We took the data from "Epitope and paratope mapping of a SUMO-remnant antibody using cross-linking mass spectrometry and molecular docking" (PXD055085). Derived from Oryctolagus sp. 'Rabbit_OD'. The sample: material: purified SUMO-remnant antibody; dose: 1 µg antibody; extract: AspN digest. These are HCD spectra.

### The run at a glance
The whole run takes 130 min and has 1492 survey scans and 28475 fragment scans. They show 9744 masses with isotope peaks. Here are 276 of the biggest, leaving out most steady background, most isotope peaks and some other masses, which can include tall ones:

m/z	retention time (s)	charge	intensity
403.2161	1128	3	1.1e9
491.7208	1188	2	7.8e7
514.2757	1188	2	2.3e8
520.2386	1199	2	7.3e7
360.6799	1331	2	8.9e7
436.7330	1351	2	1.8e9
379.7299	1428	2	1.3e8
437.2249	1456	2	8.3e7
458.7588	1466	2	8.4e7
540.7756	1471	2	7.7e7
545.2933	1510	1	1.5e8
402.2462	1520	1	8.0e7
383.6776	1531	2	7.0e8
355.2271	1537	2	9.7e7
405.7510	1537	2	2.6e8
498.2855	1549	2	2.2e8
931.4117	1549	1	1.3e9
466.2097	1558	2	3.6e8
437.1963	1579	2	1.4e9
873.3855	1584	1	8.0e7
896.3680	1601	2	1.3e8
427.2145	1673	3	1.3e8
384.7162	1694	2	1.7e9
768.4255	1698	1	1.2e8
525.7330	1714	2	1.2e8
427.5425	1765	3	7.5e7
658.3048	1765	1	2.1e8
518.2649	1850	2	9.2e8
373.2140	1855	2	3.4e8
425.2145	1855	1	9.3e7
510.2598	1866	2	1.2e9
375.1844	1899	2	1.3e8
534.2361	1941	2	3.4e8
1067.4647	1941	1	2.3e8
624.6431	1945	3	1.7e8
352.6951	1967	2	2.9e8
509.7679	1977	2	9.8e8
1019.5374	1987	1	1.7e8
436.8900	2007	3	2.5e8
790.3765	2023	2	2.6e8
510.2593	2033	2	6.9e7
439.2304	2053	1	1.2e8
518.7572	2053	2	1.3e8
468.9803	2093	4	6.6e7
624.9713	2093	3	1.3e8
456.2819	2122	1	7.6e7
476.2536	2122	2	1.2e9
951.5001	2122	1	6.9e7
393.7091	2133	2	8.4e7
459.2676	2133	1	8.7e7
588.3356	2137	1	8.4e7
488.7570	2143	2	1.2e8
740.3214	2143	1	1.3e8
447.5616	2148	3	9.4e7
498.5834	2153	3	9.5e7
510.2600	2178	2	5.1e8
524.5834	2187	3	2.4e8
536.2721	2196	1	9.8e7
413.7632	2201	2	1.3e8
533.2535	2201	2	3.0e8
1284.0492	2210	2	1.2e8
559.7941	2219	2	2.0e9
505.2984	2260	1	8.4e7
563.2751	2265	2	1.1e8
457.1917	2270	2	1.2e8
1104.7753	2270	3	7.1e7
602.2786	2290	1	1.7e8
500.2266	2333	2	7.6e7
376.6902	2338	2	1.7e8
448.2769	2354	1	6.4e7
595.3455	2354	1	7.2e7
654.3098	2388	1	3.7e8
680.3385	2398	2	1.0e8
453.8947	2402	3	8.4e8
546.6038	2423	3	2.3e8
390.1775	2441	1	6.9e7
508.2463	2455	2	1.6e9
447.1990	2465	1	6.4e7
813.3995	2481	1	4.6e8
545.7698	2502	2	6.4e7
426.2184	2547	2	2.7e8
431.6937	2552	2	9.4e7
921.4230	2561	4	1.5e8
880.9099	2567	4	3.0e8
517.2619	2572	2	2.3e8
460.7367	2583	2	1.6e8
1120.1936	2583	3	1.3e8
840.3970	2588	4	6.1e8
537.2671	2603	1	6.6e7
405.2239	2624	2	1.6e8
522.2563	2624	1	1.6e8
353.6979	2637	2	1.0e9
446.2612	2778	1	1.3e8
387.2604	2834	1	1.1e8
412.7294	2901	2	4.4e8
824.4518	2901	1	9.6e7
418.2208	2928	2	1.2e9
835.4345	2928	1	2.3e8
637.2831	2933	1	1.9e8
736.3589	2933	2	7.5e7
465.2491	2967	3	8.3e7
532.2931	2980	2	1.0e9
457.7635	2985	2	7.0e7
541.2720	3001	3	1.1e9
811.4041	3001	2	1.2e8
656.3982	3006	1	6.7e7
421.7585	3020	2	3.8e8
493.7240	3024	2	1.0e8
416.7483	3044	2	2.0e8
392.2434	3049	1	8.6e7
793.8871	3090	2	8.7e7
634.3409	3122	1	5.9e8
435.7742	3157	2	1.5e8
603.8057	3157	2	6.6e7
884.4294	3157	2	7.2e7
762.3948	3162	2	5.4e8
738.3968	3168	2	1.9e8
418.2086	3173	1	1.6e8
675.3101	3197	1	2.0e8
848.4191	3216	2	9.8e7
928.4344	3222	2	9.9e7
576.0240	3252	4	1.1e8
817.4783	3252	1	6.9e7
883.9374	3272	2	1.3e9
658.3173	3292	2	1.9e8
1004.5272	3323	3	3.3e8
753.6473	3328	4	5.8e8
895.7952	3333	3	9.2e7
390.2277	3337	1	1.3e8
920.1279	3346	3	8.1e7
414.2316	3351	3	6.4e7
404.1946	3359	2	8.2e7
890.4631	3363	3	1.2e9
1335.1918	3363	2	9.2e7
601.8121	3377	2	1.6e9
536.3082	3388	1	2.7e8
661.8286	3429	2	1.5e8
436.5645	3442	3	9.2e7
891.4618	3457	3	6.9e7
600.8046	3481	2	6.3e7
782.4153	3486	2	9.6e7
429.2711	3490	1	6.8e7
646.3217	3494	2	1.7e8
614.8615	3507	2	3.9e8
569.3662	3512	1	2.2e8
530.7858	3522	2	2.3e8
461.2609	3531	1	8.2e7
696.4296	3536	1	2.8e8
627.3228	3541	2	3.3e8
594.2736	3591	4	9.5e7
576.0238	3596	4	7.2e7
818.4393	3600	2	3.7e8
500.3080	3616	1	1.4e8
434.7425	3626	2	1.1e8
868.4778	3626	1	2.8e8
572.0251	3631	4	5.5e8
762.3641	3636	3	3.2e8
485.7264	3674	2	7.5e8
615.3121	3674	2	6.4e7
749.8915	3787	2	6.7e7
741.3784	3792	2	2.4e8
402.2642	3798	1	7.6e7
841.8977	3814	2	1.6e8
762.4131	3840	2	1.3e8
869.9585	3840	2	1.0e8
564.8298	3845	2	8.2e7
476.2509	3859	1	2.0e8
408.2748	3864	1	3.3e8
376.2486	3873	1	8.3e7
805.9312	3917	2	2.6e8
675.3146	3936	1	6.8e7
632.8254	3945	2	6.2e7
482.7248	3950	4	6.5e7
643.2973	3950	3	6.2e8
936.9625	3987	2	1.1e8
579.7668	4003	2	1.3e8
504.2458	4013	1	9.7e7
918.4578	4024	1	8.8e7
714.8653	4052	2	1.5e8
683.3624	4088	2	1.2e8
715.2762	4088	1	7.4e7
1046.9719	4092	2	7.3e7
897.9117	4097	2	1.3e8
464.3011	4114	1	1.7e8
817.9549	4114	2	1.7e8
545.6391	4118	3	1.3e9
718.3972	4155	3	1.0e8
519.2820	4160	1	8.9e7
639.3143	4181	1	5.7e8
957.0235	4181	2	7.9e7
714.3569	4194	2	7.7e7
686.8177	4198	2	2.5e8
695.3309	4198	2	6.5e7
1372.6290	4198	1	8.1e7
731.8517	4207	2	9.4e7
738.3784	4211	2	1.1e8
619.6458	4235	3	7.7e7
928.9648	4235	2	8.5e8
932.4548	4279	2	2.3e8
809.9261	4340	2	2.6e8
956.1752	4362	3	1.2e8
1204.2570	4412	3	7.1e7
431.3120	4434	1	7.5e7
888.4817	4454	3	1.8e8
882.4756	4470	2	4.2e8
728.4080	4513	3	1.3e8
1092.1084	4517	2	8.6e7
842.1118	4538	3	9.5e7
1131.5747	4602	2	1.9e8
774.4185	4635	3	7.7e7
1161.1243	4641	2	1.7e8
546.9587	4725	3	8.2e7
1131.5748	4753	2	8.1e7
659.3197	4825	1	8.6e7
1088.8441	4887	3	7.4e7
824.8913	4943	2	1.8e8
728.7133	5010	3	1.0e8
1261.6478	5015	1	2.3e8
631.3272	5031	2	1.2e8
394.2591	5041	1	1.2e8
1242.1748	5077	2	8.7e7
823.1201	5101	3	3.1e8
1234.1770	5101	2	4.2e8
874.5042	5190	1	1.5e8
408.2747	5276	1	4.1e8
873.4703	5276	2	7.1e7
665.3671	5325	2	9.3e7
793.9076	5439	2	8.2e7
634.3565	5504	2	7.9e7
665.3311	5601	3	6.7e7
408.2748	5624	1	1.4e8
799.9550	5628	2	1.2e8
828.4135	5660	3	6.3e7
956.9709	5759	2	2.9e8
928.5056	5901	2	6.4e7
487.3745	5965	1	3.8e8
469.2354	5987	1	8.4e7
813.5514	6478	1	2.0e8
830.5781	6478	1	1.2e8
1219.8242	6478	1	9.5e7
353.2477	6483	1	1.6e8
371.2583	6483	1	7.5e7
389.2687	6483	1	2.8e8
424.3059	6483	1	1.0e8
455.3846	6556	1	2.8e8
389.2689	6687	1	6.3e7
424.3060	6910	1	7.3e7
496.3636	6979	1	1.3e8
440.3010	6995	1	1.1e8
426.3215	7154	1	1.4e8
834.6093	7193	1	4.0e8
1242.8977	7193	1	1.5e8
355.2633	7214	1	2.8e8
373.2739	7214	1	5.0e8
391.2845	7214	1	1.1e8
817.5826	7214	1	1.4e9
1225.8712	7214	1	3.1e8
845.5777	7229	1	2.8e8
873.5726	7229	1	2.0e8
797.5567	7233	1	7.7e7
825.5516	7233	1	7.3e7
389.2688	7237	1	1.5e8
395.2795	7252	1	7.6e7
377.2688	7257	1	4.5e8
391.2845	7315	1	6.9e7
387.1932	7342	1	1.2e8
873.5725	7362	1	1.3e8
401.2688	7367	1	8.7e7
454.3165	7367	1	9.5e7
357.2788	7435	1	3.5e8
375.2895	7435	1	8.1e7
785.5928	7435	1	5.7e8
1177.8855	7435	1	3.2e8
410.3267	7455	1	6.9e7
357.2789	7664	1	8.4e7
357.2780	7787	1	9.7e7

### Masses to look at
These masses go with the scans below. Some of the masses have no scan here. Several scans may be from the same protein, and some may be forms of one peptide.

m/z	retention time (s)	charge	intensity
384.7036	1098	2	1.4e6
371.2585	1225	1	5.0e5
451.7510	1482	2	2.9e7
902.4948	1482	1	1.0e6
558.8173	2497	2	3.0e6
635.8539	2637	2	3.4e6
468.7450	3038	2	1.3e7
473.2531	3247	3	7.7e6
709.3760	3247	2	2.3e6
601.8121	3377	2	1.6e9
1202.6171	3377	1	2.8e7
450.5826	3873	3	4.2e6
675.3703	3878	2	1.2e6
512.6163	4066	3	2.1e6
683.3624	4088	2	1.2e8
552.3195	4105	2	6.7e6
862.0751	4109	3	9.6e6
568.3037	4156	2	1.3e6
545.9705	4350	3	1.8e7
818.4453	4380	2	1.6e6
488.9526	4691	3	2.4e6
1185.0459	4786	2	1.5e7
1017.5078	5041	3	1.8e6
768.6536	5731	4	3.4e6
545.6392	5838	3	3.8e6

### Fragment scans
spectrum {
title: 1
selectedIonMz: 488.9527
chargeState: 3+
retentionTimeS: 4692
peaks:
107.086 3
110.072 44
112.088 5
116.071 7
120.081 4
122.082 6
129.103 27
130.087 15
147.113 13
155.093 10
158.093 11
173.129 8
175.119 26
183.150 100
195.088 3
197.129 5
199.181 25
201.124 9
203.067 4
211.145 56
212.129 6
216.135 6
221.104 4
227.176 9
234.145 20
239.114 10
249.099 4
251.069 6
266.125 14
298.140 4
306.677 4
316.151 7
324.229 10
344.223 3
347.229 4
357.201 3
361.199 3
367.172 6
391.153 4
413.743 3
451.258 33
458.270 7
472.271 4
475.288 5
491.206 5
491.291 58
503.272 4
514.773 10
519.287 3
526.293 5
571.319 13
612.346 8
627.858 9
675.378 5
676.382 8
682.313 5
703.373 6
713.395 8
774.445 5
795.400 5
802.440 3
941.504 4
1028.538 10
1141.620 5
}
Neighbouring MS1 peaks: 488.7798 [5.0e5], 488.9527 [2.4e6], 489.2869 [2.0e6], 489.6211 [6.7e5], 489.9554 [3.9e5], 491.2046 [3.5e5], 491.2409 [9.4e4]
What it could be:
* IPLLSDLTHQISK [very strong]
From: thioredoxin-dependent peroxiredoxin (PRDX4, G1SMI6, Oryctolagus cuniculus)
Identified fragments:
imm(H)	110.07
y1-18	129.10
y1-17	130.09
y1	147.11
internal-LS-28	173.13
a2	183.15
internal-LL-28	199.18
internal-LS	201.12
internal-SD	203.07
b2	211.15
y2-18	216.14
internal-TH-18	221.10
internal-LL	227.18
y2	234.15
internal-TH	239.11
internal-HQ	266.13
internal-LSD-18	298.14
y5^2	306.68
internal-LSD	316.15
b3	324.23
y3	347.23
y6^2	357.20
internal-THQ	367.17
y7^2	413.74
y12^3	451.26
y4	475.29
y9^2	514.77
y10^2	571.32
y5	612.35
y11^2	627.86
y12^2	676.38
y6	713.40
y8	941.50
y9	1028.54
y10	1141.62

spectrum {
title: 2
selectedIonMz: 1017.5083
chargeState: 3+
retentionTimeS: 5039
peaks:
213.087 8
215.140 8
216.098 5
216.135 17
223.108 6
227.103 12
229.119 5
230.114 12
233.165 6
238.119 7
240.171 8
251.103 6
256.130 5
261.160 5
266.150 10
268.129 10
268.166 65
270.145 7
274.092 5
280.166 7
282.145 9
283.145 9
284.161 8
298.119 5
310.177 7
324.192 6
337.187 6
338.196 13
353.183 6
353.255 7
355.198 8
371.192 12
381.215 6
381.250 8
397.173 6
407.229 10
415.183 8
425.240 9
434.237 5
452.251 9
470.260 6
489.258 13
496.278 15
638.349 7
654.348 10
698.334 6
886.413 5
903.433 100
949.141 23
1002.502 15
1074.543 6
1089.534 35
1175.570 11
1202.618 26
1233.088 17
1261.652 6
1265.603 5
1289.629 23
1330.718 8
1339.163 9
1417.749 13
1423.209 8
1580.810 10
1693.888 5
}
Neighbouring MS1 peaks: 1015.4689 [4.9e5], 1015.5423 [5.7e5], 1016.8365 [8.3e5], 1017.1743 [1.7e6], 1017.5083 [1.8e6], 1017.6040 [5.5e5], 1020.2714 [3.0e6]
What it could be:
* TTPAVLDSDGSYFLYSKLSVPTSEWQR isolated at M+3 [very strong]
From: Immunoglobulin heavy constant mu (IGHM, G1THZ6, Oryctolagus cuniculus)
Identified fragments:
internal-SK	216.14
internal-SY-28	223.11
internal-LD	229.12
internal-FL-28	233.17
internal-SY	251.10
internal-FL	261.16
internal-SVP-18	266.15
internal-PAV	268.17
internal-TPA	270.15
b3-18	282.15
internal-SVP	284.16
b4-18	353.18
b4	371.19
internal-PAVL	381.25
internal-PTSE	415.18
b5-18	452.25
b5	470.26
y3	489.26
internal-PAVLD	496.28
y7-17	886.41
y7	903.43
y25^3	949.14
y8	1002.50
y18^2	1074.54
y9	1089.53
y20^2	1175.57
y10	1202.62
y21^2	1233.09
y22^2	1289.63
y11	1330.72
y23^2	1339.16
y12	1417.75
y25^2	1423.21
y13	1580.81
y14	1693.89

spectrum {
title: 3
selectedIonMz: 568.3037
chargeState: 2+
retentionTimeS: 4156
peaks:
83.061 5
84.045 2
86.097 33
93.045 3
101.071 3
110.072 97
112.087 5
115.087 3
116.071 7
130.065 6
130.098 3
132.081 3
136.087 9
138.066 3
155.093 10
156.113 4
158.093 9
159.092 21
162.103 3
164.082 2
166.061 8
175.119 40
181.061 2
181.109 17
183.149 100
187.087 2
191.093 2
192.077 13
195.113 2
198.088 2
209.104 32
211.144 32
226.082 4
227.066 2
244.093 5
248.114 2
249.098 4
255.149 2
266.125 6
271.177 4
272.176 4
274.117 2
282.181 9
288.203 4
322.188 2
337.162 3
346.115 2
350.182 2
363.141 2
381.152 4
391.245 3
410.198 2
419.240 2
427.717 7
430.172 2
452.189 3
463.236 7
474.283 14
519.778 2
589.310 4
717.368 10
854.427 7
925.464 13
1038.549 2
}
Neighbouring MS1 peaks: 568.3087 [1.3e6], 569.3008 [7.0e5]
What it could be:
* PIAHQDWLR [very strong]
From: Immunoglobulin heavy constant mu (IGHM, G1THZ6, Oryctolagus cuniculus)
Identified fragments:
imm(Q-17)	84.05
imm(L/I)	86.10
imm(Q)	101.07
imm(H)	110.07
imm(R-17)	112.09
y1-17	158.09
imm(W)	159.09
y1	175.12
internal-AH-28	181.11
a2	183.15
internal-AH	209.10
b2	211.14
internal-QD	244.09
internal-HQ	266.13
y2-17	271.18
b3	282.18
y2	288.20
internal-IAH	322.19
internal-AHQ	337.16
y5-18^2	350.18
internal-HQD	381.15
a4	391.25
b4	419.24
y6^2	427.72
internal-QDW	430.17
internal-AHQD	452.19
y7^2	463.24
y3	474.28
y8^2	519.78
y4	589.31
y5	717.37
y6	854.43
y7	925.46
y8	1038.55

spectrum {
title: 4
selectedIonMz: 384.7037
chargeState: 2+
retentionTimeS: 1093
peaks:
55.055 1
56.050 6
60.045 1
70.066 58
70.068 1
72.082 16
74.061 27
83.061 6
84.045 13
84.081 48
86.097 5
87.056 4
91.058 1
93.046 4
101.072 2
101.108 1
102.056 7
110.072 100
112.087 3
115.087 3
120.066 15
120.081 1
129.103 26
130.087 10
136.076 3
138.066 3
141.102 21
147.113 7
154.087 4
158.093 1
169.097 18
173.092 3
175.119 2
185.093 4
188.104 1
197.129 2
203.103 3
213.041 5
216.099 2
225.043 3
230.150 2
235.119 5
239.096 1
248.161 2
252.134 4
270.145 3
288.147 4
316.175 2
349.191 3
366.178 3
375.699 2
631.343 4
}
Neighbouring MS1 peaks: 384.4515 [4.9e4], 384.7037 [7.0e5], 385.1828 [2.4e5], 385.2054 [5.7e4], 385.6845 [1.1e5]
What it could be:
* HPATNTK [weak]
From: Immunoglobulin heavy constant mu (IGHM, G1THZ6, Oryctolagus cuniculus), if the peptide is right
Identified fragments:
imm(P)	70.07
imm(T)	74.06
imm(K-17)	84.08
imm(N)	87.06
imm(K)	101.11
imm(H)	110.07
y1-18	129.10
y1-17	130.09
internal-PA-28	141.10
y1	147.11
internal-PA	169.10
internal-AT	173.09
internal-TN-28	188.10
internal-TN	216.10
y2-18	230.15
b2	235.12
y2	248.16
internal-PAT-18	252.13
internal-PAT	270.15
b3-18	288.15
y6^2	316.18
precursor-18^2	375.70
y6	631.34

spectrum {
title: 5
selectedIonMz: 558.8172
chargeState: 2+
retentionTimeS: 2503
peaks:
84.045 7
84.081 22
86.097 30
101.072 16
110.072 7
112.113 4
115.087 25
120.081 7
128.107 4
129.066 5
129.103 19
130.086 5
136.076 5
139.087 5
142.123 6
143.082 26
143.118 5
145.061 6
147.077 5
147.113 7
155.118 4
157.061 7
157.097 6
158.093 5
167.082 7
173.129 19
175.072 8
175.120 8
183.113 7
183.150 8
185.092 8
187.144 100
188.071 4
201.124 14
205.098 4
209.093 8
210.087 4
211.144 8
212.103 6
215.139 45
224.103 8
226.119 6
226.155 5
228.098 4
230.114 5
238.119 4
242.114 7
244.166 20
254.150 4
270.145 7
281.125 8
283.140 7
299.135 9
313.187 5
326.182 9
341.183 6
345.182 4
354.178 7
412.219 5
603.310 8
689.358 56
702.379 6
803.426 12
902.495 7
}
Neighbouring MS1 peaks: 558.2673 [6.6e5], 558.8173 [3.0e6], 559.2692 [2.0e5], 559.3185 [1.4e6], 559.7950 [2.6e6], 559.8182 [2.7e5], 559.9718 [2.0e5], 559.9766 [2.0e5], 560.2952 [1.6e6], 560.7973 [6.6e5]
What it could be:
* TLVTVSSGQPK [very strong]
From: Immunoglobulin heavy constant mu (IGHM, G1THZ6, Oryctolagus cuniculus)
Identified fragments:
imm(Q-17)	84.05
imm(K-17)	84.08
imm(L/I)	86.10
imm(Q)	101.07
y1-18	129.10
y1-17	130.09
y1	147.11
a2	187.14
b2	215.14
y2-18	226.16
y2	244.17
internal-GQP	283.14
y4-17	412.22
y6	603.31
y7	702.38
y8	803.43
y9	902.50

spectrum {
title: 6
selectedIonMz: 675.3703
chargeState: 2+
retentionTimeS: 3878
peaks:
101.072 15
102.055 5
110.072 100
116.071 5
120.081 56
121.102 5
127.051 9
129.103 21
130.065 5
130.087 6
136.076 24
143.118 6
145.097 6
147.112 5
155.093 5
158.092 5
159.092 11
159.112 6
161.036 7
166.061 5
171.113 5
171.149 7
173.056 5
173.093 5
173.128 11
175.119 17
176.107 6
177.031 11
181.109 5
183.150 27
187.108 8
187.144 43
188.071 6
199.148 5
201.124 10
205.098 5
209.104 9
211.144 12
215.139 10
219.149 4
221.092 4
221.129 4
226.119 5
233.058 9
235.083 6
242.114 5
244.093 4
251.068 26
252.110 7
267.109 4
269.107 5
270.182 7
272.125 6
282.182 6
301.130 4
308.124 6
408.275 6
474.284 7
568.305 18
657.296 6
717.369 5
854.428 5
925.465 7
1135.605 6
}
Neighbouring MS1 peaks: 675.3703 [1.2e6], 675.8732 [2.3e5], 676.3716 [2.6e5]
Against scan 3, the neutral mass is about 214.13 Da heavier. Recurring here: that scan's y1, y3, y5, y6 and y7.
What it could be:
* TLPIAHQDWLR [strong]
From: Immunoglobulin heavy constant mu (IGHM, G1THZ6, Oryctolagus cuniculus)
Identified fragments:
imm(Q)	101.07
imm(H)	110.07
y1-17	158.09
imm(W)	159.09
y1	175.12
a2	187.14
b2	215.14
internal-PIA	282.18
y3	474.28
y9^2	568.31
y5	717.37
y6	854.43
y7	925.47
y9	1135.61

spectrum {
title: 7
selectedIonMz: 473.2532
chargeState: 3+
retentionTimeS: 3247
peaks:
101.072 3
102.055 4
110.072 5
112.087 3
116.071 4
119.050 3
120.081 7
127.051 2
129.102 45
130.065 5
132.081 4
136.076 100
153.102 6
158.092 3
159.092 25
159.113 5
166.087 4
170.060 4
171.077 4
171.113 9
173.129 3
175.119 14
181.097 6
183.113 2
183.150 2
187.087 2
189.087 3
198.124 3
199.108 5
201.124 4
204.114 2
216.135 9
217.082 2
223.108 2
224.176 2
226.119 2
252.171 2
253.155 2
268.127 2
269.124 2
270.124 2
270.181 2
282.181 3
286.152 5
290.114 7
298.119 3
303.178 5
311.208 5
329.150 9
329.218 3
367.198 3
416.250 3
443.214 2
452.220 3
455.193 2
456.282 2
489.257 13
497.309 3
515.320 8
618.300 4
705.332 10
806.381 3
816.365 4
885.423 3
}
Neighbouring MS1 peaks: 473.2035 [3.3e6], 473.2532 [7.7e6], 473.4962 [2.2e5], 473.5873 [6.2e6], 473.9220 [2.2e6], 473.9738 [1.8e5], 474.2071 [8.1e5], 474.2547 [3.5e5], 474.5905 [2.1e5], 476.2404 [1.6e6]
What it could be:
* SKLSVPTSEWQR [very strong]
From: Immunoglobulin heavy constant mu (IGHM, G1THZ6, Oryctolagus cuniculus)
Identified fragments:
imm(Q)	101.07
imm(E)	102.06
imm(R-17)	112.09
y1-17	158.09
imm(W)	159.09
y1	175.12
b2-18	198.12
b2-17	199.11
b2	216.14
y2-17	286.15
y2	303.18
b3-18	311.21
b3	329.22
b4	416.25
y7-18^2	443.21
y7^2	452.22
y3	489.26
b5-18	497.31
b5	515.32
y4	618.30
y5	705.33
y6	806.38
y7-18	885.42

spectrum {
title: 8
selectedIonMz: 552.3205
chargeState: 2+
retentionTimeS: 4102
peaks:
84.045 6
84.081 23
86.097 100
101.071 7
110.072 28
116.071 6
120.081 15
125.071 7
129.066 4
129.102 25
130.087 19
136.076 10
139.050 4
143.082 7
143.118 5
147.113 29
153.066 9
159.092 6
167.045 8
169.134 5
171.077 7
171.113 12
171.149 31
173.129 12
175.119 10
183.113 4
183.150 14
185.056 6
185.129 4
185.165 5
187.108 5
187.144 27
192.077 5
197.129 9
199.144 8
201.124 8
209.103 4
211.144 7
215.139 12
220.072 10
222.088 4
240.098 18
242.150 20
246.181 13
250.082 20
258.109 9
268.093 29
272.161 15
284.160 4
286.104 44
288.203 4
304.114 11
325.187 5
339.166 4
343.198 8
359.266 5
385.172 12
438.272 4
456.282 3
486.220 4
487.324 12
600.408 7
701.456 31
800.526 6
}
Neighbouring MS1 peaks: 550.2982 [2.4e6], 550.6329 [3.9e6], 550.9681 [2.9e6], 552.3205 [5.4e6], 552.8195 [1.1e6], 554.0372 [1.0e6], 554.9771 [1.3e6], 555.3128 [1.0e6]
What it could be:
* SDTVQLITVK [moderate]
From: A-kinase anchoring protein 12 (AKAP12, A0A5F9D6Z9, Oryctolagus cuniculus), if the peptide is right
Identified fragments:
imm(Q-17)	84.05
imm(K-17)	84.08
imm(L/I)	86.10
imm(Q)	101.07
y1-18	129.10
y1-17	130.09
y1	147.11
b2-18	185.06
y2	246.18
b3-18	286.10
b3	304.11
b4-18	385.17
internal-QLIT	456.28
y6	701.46
y7	800.53

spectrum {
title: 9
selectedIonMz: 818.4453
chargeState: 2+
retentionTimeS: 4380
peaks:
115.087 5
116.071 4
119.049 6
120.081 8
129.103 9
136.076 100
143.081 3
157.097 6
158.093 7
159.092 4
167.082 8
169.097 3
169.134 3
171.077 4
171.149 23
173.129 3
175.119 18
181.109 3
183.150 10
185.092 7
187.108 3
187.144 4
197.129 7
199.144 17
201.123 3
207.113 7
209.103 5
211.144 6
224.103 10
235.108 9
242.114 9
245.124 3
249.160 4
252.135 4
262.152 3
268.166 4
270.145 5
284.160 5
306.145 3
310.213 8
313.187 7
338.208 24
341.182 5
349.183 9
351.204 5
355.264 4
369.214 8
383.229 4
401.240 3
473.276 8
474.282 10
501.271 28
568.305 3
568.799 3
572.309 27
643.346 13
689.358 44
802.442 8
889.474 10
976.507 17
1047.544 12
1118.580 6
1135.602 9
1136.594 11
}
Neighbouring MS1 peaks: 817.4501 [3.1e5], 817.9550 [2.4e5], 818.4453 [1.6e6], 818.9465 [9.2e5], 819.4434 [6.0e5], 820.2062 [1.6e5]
What it could be:
* VVSTLPIAHQ(deam)DWLR [very weak]
* LPGVSRSGFSSISVSR [very weak]
More than one peptide fits the precursor and some of the fragments.
From: Immunoglobulin heavy constant mu (IGHM, G1THZ6, Oryctolagus cuniculus), if the peptide is right
Identified fragments under the best match:
y1-17	158.09
imm(W)	159.09
a2	171.15
y1	175.12
b2	199.14
b3-18	268.17
b4-18	369.21
y3	474.28
y9^2	568.80
y9-18	1118.58
y9	1136.59

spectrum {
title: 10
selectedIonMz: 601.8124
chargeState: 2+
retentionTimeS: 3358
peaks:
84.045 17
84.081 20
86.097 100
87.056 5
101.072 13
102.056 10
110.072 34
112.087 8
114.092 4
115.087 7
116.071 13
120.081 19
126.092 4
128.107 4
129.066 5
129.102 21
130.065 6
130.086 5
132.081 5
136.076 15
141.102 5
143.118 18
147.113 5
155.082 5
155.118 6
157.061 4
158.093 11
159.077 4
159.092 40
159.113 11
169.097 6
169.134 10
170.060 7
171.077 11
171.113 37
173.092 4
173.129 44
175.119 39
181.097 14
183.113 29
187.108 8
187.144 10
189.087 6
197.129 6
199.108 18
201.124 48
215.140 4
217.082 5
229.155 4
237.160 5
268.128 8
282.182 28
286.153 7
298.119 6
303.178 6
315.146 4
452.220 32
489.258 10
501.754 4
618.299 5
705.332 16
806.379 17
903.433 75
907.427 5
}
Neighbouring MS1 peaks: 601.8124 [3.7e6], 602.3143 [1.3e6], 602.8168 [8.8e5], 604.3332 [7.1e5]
Relative to scan 7, this peptide measures about 215.13 Da lighter. Recurring here: that scan's y1, y2, y3, y4, y5, y6 and y7^2. Shifted by that mass: that scan's b4 to 201.12 (b2 here).
What it could be:
* LSVPTSEWQR [very strong]
From: Immunoglobulin heavy constant mu (IGHM, G1THZ6, Oryctolagus cuniculus)
Identified fragments:
imm(E-18)	84.05
imm(L/I)	86.10
imm(Q)	101.07
imm(E)	102.06
imm(R-17)	112.09
y1-17	158.09
imm(W)	159.09
internal-SV-28	159.11
internal-SV-18	169.10
internal-VP-28	169.13
internal-TS-18	171.08
internal-PT-28	171.11
a2	173.13
y1	175.12
internal-PT-18	181.10
b2-18	183.11
internal-SV	187.11
internal-TS	189.09
internal-VP	197.13
internal-PT	199.11
b2	201.12
internal-SE	217.08
b3-18	282.18
y2-17	286.15
y2	303.18
internal-WQ	315.15
y7^2	452.22
y3	489.26
y8^2	501.75
y4	618.30
y5	705.33
y6	806.38
y7	903.43

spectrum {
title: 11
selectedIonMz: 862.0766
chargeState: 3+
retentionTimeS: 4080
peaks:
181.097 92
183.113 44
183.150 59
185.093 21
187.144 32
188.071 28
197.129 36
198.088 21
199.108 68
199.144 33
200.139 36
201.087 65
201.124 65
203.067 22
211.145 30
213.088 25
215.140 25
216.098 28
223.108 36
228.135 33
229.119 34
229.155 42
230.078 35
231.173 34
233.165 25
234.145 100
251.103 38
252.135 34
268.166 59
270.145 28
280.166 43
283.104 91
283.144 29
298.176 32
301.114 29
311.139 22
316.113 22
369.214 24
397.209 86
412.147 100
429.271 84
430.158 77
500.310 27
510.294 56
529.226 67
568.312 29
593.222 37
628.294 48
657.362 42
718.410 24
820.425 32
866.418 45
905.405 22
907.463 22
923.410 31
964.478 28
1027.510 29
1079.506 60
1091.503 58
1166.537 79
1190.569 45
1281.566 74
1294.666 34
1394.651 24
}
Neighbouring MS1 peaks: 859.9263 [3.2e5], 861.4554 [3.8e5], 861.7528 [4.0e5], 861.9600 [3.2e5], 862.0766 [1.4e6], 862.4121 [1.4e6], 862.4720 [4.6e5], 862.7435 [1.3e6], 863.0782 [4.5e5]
What it could be:
* AEDNYKTTPAVLDSDGSYFLYSK [very strong]
From: Immunoglobulin heavy constant mu (IGHM, G1THZ6, Oryctolagus cuniculus)
Identified fragments:
y3^2	199.11
b2	201.09
internal-LD-28	201.12
internal-DS	203.07
internal-SY-28	223.11
internal-LD	229.12
internal-DN	230.08
y2	234.15
internal-SY	251.10
internal-TPA-18	252.14
internal-PAV	268.17
internal-TPA	270.15
internal-YF-28	283.14
internal-YF	311.14
b3	316.11
internal-TPAV	369.21
y3	397.21
b4-18	412.15
b4	430.16
y4	510.29
b5	593.22
y5	657.36
y6	820.43
b8-18	905.41
y7	907.46
b8	923.41
y8	964.48
y9	1079.51
b10	1091.50
y10	1166.54
b11	1190.57
y11	1281.57
y12	1394.65

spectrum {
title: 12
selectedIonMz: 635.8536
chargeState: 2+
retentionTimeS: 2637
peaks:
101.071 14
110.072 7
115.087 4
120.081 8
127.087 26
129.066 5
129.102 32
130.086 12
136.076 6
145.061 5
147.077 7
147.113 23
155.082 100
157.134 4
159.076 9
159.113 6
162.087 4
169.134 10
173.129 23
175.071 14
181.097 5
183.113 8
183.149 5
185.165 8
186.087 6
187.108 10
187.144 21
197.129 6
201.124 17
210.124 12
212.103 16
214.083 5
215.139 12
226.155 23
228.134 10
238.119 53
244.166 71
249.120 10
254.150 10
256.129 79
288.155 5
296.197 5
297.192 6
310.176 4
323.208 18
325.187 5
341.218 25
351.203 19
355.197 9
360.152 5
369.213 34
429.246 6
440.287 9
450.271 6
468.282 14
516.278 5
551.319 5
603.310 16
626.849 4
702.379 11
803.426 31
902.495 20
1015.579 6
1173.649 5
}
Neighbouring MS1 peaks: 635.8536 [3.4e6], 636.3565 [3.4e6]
Compared with scan 5, the neutral mass is about 154.07 Da heavier. Recurring here: scan 5's y1, y2, y6, y7, y8 and y9. Shifted by that mass: that scan's b2 to 369.21 (b4 here).
What it could be:
* PGTLVTVSSGQPK [very strong]
From: Immunoglobulin heavy constant mu (IGHM, G1THZ6, Oryctolagus cuniculus)
Identified fragments:
imm(Q)	101.07
a2	127.09
y1-18	129.10
y1-17	130.09
internal-SG	145.06
internal-SS-28	147.08
y1	147.11
b2	155.08
internal-GT	159.08
internal-VS-28	159.11
internal-VT-28	173.13
internal-SS	175.07
internal-VT-18	183.11
internal-GQ	186.09
internal-VS	187.11
internal-TL-28	187.14
internal-TL-18	197.13
internal-VT	201.12
internal-TL	215.14
y2-18	226.16
a3	228.13
b3-18	238.12
y2	244.17
b3	256.13
internal-TVS	288.16
a4	341.22
b4-18	351.20
y3-17	355.20
internal-SSGQ	360.15
b4	369.21
y4	429.25
a5	440.29
b5-18	450.27
b5	468.28
y5	516.28
b6-18	551.32
y6	603.31
precursor-18^2	626.85
y7	702.38
y8	803.43
y9	902.50
y10	1015.58
y12	1173.65

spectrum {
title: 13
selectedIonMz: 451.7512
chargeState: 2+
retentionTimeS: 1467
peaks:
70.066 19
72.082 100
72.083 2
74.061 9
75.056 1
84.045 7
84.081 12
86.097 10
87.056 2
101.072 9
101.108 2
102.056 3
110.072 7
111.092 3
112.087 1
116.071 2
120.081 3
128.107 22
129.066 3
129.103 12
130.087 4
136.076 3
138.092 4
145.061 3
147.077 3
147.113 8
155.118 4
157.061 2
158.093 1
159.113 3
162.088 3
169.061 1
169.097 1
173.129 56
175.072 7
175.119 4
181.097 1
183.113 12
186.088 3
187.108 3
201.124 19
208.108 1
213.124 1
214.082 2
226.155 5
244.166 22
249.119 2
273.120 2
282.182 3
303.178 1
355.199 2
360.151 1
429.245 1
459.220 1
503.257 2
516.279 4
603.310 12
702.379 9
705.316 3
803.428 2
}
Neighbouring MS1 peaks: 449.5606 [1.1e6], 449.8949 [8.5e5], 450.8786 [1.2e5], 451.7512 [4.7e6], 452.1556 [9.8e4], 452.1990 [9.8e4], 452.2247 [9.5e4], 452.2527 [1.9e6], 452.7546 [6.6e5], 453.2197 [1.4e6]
Against scan 5, this peptide measures about 214.13 Da lighter. The peaks in common include that scan's y1, y2, y6, y7 and y8.
What it could be:
* VTVSSGQPK [very strong]
From: Immunoglobulin heavy constant mu (IGHM, G1THZ6, Oryctolagus cuniculus)
Identified fragments:
imm(P)	70.07
imm(V)	72.08
imm(T)	74.06
imm(Q-17)	84.05
imm(K-17)	84.08
imm(Q)	101.07
imm(K)	101.11
y1-18	129.10
y1-17	130.09
internal-SG	145.06
internal-SS-28	147.08
y1	147.11
internal-SS-18	157.06
internal-GQ-28	158.09
internal-VS-28	159.11
internal-VS-18	169.10
a2	173.13
internal-SS	175.07
b2-18	183.11
internal-GQ	186.09
internal-VS	187.11
b2	201.12
y2-18	226.16
y2	244.17
internal-SGQ	273.12
b3-18	282.18
y3-17	355.20
internal-SSGQ	360.15
y4	429.25
y5	516.28
y6	603.31
y7	702.38
y8	803.43

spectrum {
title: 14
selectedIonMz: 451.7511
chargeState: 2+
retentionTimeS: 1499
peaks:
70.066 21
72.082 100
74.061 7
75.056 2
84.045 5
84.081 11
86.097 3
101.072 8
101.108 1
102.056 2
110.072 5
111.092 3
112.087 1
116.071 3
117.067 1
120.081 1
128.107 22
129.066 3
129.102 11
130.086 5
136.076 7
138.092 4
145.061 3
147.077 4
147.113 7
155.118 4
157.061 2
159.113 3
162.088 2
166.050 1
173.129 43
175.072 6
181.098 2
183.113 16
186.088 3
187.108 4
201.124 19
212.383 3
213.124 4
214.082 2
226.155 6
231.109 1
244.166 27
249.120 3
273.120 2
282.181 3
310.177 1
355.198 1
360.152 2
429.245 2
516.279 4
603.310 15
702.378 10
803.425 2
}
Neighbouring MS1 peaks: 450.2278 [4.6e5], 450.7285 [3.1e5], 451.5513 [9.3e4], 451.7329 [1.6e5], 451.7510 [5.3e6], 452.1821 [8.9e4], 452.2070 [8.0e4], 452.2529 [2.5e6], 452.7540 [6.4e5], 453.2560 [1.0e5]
Same precursor as scan 13. Recurring here: that scan's b2, y1, y2, y4, y5, y6, y7 and y8.
What it could be:
* VTVSSGQPK [very strong]
From: Immunoglobulin heavy constant mu (IGHM, G1THZ6, Oryctolagus cuniculus)
Identified fragments:
imm(P)	70.07
imm(V)	72.08
imm(T)	74.06
imm(Q-17)	84.05
imm(K-17)	84.08
imm(Q)	101.07
imm(K)	101.11
internal-SG-28	117.07
y1-18	129.10
y1-17	130.09
internal-SG	145.06
internal-SS-28	147.08
y1	147.11
internal-SS-18	157.06
internal-VS-28	159.11
a2	173.13
internal-SS	175.07
b2-18	183.11
internal-GQ	186.09
internal-VS	187.11
b2	201.12
y2-18	226.16
y2	244.17
internal-SGQ	273.12
b3-18	282.18
y3-17	355.20
internal-SSGQ	360.15
y4	429.25
y5	516.28
y6	603.31
y7	702.38
y8	803.43

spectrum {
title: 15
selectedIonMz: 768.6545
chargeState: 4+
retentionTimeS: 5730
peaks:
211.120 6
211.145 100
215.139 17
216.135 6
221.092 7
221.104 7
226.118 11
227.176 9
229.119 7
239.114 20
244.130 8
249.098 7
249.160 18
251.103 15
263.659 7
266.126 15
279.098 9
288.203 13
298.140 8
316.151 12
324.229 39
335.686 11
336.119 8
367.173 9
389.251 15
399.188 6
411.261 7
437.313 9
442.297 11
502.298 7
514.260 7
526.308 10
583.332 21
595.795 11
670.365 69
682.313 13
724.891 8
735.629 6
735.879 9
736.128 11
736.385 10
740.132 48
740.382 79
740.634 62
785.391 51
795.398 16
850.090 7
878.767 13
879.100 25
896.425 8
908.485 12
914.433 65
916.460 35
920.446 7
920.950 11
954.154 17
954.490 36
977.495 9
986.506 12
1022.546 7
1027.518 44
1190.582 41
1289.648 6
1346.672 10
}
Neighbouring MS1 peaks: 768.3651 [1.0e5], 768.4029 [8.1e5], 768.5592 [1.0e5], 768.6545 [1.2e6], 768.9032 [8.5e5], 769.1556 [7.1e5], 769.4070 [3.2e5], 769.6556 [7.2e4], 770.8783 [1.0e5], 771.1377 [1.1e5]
What it could be:
* IPLLSDLTHQISKDYGVYLEDSGHTLR isolated at M+1 [very strong]
From: thioredoxin-dependent peroxiredoxin (PRDX4, G1SMI6, Oryctolagus cuniculus)
Identified fragments:
internal-TH-28	211.12
b2	211.15
internal-LT	215.14
internal-SK	216.14
internal-YG	221.09
internal-TH-18	221.10
internal-LL	227.18
internal-DL	229.12
internal-TH	239.11
internal-KD	244.13
internal-DY-28	251.10
y4^2	263.66
internal-HQ	266.13
internal-DY	279.10
y2	288.20
internal-LSD-18	298.14
internal-LSD	316.15
b3	324.23
y6^2	335.69
internal-DYG	336.12
internal-THQ	367.17
y3	389.25
internal-PLLS	411.26
b4	437.31
y9^2	514.26
y4	526.31
y5	583.33
y10^2	595.80
y6	670.37
y26^4	740.13
y26^4 iso1	740.38
y26^4 iso2	740.63
y7	785.39
y23^3	878.77
y23^3 iso1	879.10
y8-18	896.43
y8	914.43
y24^3	916.46
y16^2	920.45
y16^2 iso1	920.95
y25^3	954.15
y25^3 iso1	954.49
y26^3	986.51
b18^2	1022.55
y9	1027.52
y10	1190.58
y11	1289.65
y12	1346.67

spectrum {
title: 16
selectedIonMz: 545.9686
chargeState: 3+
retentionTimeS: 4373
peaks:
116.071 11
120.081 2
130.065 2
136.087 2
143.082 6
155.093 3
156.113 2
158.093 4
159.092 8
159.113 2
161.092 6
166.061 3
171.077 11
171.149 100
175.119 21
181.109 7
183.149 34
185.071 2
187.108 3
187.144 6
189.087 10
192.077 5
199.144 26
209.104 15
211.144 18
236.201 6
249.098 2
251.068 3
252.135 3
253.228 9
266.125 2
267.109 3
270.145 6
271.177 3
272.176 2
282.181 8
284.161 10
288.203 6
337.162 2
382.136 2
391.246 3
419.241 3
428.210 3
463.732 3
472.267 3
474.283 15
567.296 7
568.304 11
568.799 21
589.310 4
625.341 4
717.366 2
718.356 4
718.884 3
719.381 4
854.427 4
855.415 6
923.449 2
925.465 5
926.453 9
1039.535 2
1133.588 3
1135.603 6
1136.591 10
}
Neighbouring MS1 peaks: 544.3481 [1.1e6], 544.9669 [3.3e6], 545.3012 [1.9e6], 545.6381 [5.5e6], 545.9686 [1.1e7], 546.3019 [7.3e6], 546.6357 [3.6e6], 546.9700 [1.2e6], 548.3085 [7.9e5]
Relative to scan 3, this peptide measures about 500.29 Da heavier. Shared peaks include scan 3's y1, y2, y3 and y4.
What it could be:
* VVSTLPIAHQ(deam)DWLR [very strong]
From: Immunoglobulin heavy constant mu (IGHM, G1THZ6, Oryctolagus cuniculus)
Identified fragments:
y1-17	158.09
imm(W)	159.09
internal-VS-28	159.11
internal-ST-28	161.09
internal-ST-18	171.08
a2	171.15
y1	175.12
internal-AH-28	181.11
internal-LP-28	183.15
internal-VS	187.11
internal-ST	189.09
b2	199.14
internal-AH	209.10
internal-LP	211.14
internal-HQ(deam)	267.11
y2-17	271.18
internal-PIA	282.18
y2	288.20
internal-HQ(deam)D	382.14
internal-PIAH	419.24
y6^2	428.21
y7^2	463.73
y3	474.28
y9^2	568.80
y4	589.31
y10^2	625.34
y5	718.36
y12^2	719.38
y6	855.42
y7	926.45
y8	1039.54
y9	1136.59

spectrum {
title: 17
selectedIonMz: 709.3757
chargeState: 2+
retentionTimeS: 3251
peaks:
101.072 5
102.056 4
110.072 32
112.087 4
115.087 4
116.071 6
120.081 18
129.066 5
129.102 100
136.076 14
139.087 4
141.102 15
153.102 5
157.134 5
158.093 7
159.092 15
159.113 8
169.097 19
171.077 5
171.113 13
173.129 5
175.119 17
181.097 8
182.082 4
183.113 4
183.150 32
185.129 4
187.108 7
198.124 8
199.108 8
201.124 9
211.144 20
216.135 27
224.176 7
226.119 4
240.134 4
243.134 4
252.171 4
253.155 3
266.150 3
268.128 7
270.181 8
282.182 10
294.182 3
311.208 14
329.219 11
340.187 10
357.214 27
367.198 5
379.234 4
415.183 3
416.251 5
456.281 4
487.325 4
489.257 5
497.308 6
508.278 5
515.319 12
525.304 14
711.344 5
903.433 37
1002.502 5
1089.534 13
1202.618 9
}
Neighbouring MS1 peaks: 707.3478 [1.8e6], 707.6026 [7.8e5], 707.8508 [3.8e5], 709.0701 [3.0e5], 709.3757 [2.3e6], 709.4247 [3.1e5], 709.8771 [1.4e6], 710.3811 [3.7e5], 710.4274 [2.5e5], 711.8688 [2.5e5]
The same neutral mass as scan 7, at another charge and at about the same time. The peaks in common include that scan's b2, b3, b4, b5, y1 and y3.
What it could be:
* SKLSVPTSEWQR [very strong]
From: Immunoglobulin heavy constant mu (IGHM, G1THZ6, Oryctolagus cuniculus)
Identified fragments:
imm(Q)	101.07
imm(E)	102.06
imm(R-17)	112.09
y1-17	158.09
imm(W)	159.09
y1	175.12
b2-18	198.12
b2-17	199.11
b2	216.14
b3-18	311.21
b3	329.22
b7^2	357.21
internal-PTSE	415.18
b4	416.25
a5	487.33
y3	489.26
b5-18	497.31
b5	515.32
y7	903.43
y8	1002.50
y9	1089.53
y10	1202.62

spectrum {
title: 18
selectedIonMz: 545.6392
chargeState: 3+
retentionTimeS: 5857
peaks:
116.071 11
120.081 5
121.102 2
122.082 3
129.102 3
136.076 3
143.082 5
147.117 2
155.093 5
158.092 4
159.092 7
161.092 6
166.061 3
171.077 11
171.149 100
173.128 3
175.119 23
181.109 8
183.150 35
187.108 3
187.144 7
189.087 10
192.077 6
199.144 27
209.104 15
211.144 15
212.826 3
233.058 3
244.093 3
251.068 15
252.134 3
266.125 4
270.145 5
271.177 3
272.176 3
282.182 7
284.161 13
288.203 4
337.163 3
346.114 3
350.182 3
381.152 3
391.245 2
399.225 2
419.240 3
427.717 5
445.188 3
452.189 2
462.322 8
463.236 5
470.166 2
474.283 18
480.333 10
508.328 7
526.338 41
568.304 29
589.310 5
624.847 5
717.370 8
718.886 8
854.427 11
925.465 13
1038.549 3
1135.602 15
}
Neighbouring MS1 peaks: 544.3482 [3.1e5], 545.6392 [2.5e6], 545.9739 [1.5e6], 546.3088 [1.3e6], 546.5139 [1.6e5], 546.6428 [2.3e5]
Compared with scan 16, this peptide measures about 0.99 Da lighter. Shared peaks include scan 16's b2, y1, y2, y3 and y4. Shifted by that mass, divided by the ion's charge: that scan's y5 to 717.37, y6 to 854.43, y6^2 to 427.72, y7 to 925.47, y7^2 to 463.24.
What it could be:
* VVSTLPIAHQDWLR [very strong]
From: Immunoglobulin heavy constant mu (IGHM, G1THZ6, Oryctolagus cuniculus)
Identified fragments:
y1-17	158.09
imm(W)	159.09
internal-ST-28	161.09
internal-ST-18	171.08
a2	171.15
y1	175.12
internal-AH-28	181.11
internal-LP-28	183.15
internal-VS	187.11
internal-ST	189.09
b2	199.14
internal-AH	209.10
internal-LP	211.14
internal-QD	244.09
internal-HQ	266.13
y2-17	271.18
internal-PIA	282.18
y2	288.20
internal-AHQ	337.16
y5-18^2	350.18
internal-HQD	381.15
internal-STLP	399.23
internal-PIAH	419.24
y6^2	427.72
internal-AHQD	452.19
y7^2	463.24
y3	474.28
y9^2	568.30
y4	589.31
y10^2	624.85
y5	717.37
y12^2	718.89
y6	854.43
y7	925.47
y8	1038.55
y9	1135.60

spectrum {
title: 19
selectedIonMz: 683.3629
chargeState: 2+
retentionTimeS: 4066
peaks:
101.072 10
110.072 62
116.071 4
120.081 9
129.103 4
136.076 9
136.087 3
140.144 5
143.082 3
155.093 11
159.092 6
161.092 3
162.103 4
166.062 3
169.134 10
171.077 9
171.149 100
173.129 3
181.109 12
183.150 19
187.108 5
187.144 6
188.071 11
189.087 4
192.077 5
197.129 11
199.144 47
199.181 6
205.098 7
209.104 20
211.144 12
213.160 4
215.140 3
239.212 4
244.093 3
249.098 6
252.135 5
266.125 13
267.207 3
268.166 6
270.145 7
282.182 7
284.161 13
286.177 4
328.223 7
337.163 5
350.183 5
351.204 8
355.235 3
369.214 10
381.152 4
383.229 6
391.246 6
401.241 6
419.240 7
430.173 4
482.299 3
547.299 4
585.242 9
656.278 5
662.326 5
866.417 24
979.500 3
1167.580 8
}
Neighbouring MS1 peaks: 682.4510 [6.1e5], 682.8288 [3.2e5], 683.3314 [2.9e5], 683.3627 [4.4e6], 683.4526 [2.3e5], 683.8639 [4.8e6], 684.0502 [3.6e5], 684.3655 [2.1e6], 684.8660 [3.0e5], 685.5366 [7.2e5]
Against scan 18, this peptide measures about 269.18 Da lighter. Shared peaks include that scan's b2. Shifted by that mass: scan 18's y3 to 205.10 (y1 here), y6 to 585.24 (y4 here), y7 to 656.28 (y5 here), y9 to 866.42 (y7 here).
What it could be:
* VVSTLPIAHQDW [very strong]
From: Immunoglobulin heavy constant mu (IGHM, G1THZ6, Oryctolagus cuniculus)
Identified fragments:
imm(Q)	101.07
imm(H)	110.07
imm(W)	159.09
internal-ST-28	161.09
internal-ST-18	171.08
a2	171.15
internal-AH-28	181.11
internal-LP-28	183.15
internal-VS	187.11
internal-TL-28	187.14
internal-ST	189.09
internal-TL-18	197.13
b2	199.14
y1	205.10
internal-AH	209.10
internal-LP	211.14
internal-TL	215.14
internal-QD	244.09
internal-HQ	266.13
b3-18	268.17
internal-PIA	282.18
b3	286.18
internal-AHQ	337.16
b4-18	369.21
internal-HQD	381.15
internal-VSTL	401.24
internal-PIAH	419.24
y3-18	430.17
b5-18	482.30
internal-PIAHQ	547.30
y4	585.24
y5	656.28
internal-PIAHQD	662.33
y7	866.42
y8	979.50
y10	1167.58

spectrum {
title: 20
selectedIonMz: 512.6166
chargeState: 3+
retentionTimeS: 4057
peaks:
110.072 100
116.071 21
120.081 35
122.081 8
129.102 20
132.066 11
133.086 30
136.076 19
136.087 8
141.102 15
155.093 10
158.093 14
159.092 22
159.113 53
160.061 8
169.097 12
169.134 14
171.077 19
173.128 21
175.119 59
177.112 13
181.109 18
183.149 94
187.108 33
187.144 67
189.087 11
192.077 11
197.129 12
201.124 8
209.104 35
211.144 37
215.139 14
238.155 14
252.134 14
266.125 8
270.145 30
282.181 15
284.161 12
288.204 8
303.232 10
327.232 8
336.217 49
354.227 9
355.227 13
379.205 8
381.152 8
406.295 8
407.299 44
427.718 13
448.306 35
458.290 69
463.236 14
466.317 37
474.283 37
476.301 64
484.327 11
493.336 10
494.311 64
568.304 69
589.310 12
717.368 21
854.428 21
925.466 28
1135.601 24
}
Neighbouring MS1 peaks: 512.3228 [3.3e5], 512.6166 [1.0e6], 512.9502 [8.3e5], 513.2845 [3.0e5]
Relative to scan 18, this peptide measures about 99.07 Da lighter. The peaks in common include that scan's y4, y5, y6, y6^2, y7, y7^2, y9 and y9^2.
What it could be:
* VSTLPIAHQDWLR [very strong]
From: Immunoglobulin heavy constant mu (IGHM, G1THZ6, Oryctolagus cuniculus)
Identified fragments:
imm(H)	110.07
y1-17	158.09
imm(W)	159.09
a2	159.11
b2-18	169.10
y1	175.12
b2	187.11
b3-18	270.15
internal-PIA	282.18
y2	288.20
internal-HQD	381.15
y6^2	427.72
y7^2	463.24
y3	474.28
y9^2	568.30
y4	589.31
y5	717.37
y6	854.43
y7	925.47
y9	1135.60

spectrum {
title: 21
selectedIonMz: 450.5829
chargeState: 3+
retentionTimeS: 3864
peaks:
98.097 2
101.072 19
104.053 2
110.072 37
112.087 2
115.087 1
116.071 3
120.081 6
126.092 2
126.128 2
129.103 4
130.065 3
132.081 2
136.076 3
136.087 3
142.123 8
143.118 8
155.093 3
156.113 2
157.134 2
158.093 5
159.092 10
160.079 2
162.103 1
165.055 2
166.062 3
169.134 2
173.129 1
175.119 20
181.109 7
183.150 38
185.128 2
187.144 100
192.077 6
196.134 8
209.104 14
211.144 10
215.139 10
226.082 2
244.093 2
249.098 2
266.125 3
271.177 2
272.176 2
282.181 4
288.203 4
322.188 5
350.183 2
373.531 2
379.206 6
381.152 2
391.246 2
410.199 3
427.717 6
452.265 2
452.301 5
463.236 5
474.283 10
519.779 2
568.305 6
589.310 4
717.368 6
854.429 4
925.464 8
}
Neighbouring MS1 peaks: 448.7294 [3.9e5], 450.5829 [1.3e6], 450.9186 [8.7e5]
Same neutral mass as scan 6, at another charge and at about the same time. The peaks in common include that scan's b2, y1, y3, y5, y6, y7 and y9^2.
What it could be:
* TLPIAHQDWLR [very strong]
From: Immunoglobulin heavy constant mu (IGHM, G1THZ6, Oryctolagus cuniculus)
Identified fragments:
imm(Q)	101.07
imm(H)	110.07
imm(R-17)	112.09
internal-IA-28	157.13
y1-17	158.09
imm(W)	159.09
y1	175.12
internal-AH-28	181.11
internal-LP-28	183.15
internal-IA	185.13
a2	187.14
internal-AH	209.10
internal-LP	211.14
b2	215.14
internal-QD	244.09
internal-HQ	266.13
y2-17	271.18
internal-PIA	282.18
y2	288.20
internal-IAH	322.19
y5-18^2	350.18
y9^3	379.21
internal-HQD	381.15
y6^2	427.72
y7^2	463.24
y3	474.28
y8^2	519.78
y9^2	568.31
y4	589.31
y5	717.37
y6	854.43
y7	925.46

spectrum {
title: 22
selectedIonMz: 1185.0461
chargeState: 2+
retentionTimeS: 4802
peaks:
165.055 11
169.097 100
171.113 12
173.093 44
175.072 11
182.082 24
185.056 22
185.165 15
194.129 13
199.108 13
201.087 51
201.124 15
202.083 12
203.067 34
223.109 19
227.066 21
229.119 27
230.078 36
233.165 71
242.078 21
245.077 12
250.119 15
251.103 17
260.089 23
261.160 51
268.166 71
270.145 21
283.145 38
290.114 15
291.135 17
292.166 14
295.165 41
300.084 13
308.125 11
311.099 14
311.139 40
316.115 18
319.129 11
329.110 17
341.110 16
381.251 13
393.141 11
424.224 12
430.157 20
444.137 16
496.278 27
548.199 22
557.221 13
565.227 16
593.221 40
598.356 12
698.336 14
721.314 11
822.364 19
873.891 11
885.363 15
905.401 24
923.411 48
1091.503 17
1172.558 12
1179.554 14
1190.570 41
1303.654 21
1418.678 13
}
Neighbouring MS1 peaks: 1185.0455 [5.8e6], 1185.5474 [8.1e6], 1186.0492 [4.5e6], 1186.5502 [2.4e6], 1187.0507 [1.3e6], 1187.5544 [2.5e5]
Against scan 11, this peptide measures about 215.13 Da lighter. The peaks in common include that scan's b2, b3, b4, b5, b8, b10 and b11. Moved by the same mass: scan 11's y3 to 182.08 (y1 here), y4 to 295.17 (y2 here).
What it could be:
* AEDNYKTTPAVLDSDGSYFLY [very strong]
From: Immunoglobulin heavy constant mu (IGHM, G1THZ6, Oryctolagus cuniculus)
Identified fragments:
a2	173.09
y1	182.08
b2	201.09
internal-SDG-18	242.08
internal-SDG	260.09
internal-PAV	268.17
internal-TPA	270.15
internal-GSY-18	290.11
y2	295.17
internal-GSY	308.13
b3	316.12
internal-PAVL	381.25
internal-DNY	393.14
y3-18	424.22
b4	430.16
internal-PAVLD	496.28
a5	565.23
b5	593.22
b6	721.31
b7	822.36
b17-18^2	873.89
b8-18	905.40
b8	923.41
b10	1091.50
b11-18	1172.56
b11	1190.57
b12	1303.65
b13	1418.68

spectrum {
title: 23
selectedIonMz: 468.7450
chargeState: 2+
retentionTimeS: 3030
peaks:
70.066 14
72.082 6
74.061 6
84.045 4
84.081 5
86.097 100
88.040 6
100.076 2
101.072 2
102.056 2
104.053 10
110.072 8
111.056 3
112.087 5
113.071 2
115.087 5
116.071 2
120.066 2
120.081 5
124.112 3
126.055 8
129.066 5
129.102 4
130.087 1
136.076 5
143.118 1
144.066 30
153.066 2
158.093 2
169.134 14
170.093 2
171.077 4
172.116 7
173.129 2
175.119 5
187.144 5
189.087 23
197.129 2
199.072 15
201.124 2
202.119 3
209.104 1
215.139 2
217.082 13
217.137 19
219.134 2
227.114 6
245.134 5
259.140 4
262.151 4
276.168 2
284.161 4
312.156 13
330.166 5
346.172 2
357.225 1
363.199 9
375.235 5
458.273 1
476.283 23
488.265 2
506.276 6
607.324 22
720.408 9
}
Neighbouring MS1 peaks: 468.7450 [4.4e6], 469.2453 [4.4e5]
What it could be:
* DTLMISRT [very strong]
From: Immunoglobulin heavy constant mu (IGHM, G1THZ6, Oryctolagus cuniculus)
Identified fragments:
imm(T)	74.06
imm(L/I)	86.10
a1	88.04
y1-18	102.06
imm(M)	104.05
imm(R-17)	112.09
y1	120.07
internal-IS-28	173.13
internal-TL-28	187.14
a2	189.09
internal-TL-18	197.13
b2-18	199.07
internal-IS	201.12
internal-TL	215.14
b2	217.08
internal-LM-28	217.14
internal-LM	245.13
y2-17	259.14
y2	276.17
b3-18	312.16
b3	330.17
y3-17	346.17
internal-ISR	357.23
y3	363.20
y4-18	458.27
y4	476.28
internal-MISR	488.27
y5	607.32
y6	720.41

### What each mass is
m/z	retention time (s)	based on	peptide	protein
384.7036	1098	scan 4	HPATNTK (only a guess)	IGHM, if the peptide is right
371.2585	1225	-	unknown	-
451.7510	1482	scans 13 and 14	VTVSSGQPK	IGHM
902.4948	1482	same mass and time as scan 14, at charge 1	VTVSSGQPK	IGHM
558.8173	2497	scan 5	TLVTVSSGQPK	IGHM
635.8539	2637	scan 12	PGTLVTVSSGQPK	IGHM
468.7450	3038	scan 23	DTLMISRT	IGHM
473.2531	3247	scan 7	SKLSVPTSEWQR	IGHM
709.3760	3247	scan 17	SKLSVPTSEWQR	IGHM
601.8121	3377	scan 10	LSVPTSEWQR	IGHM
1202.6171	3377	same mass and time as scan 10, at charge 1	LSVPTSEWQR	IGHM
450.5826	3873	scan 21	TLPIAHQDWLR	IGHM
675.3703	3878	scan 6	TLPIAHQDWLR	IGHM
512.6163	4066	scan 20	VSTLPIAHQDWLR	IGHM
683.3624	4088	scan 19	VVSTLPIAHQDW	IGHM
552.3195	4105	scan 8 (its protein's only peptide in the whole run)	SDTVQLITVK (uncertain)	AKAP12, if the peptide is right (rests on one peptide)
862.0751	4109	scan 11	AEDNYKTTPAVLDSDGSYFLYSK	IGHM
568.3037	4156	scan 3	PIAHQDWLR	IGHM
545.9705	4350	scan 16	VVSTLPIAHQ(deam)DWLR	IGHM
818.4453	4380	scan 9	VVSTLPIAHQ(deam)DWLR (only a guess)	IGHM, if the peptide is right
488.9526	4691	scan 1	IPLLSDLTHQISK	PRDX4
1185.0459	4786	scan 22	AEDNYKTTPAVLDSDGSYFLY	IGHM
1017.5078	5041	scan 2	TTPAVLDSDGSYFLYSKLSVPTSEWQR isolated at M+3	IGHM
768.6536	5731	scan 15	IPLLSDLTHQISKDYGVYLEDSGHTLR isolated at M+1	PRDX4
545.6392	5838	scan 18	VVSTLPIAHQDWLR	IGHM

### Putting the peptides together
- Scans 1 and 15: 2 peptides of thioredoxin-dependent peroxiredoxin (PRDX4, G1SMI6, Oryctolagus cuniculus). These scans cover residues 171-197 of its 268 residues.
- Scans 2, 3, 5, 6, 7, 10, 11, 12, 13, 14, 16, 17, 18, 19, 20, 21, 22 and 23: 14 peptides of Immunoglobulin heavy constant mu (IGHM, G1THZ6, Oryctolagus cuniculus). These scans cover residues 6-18, 139-146, 192-205 and 277-309 of its 337 residues. Scans 4 and 9 may belong here too.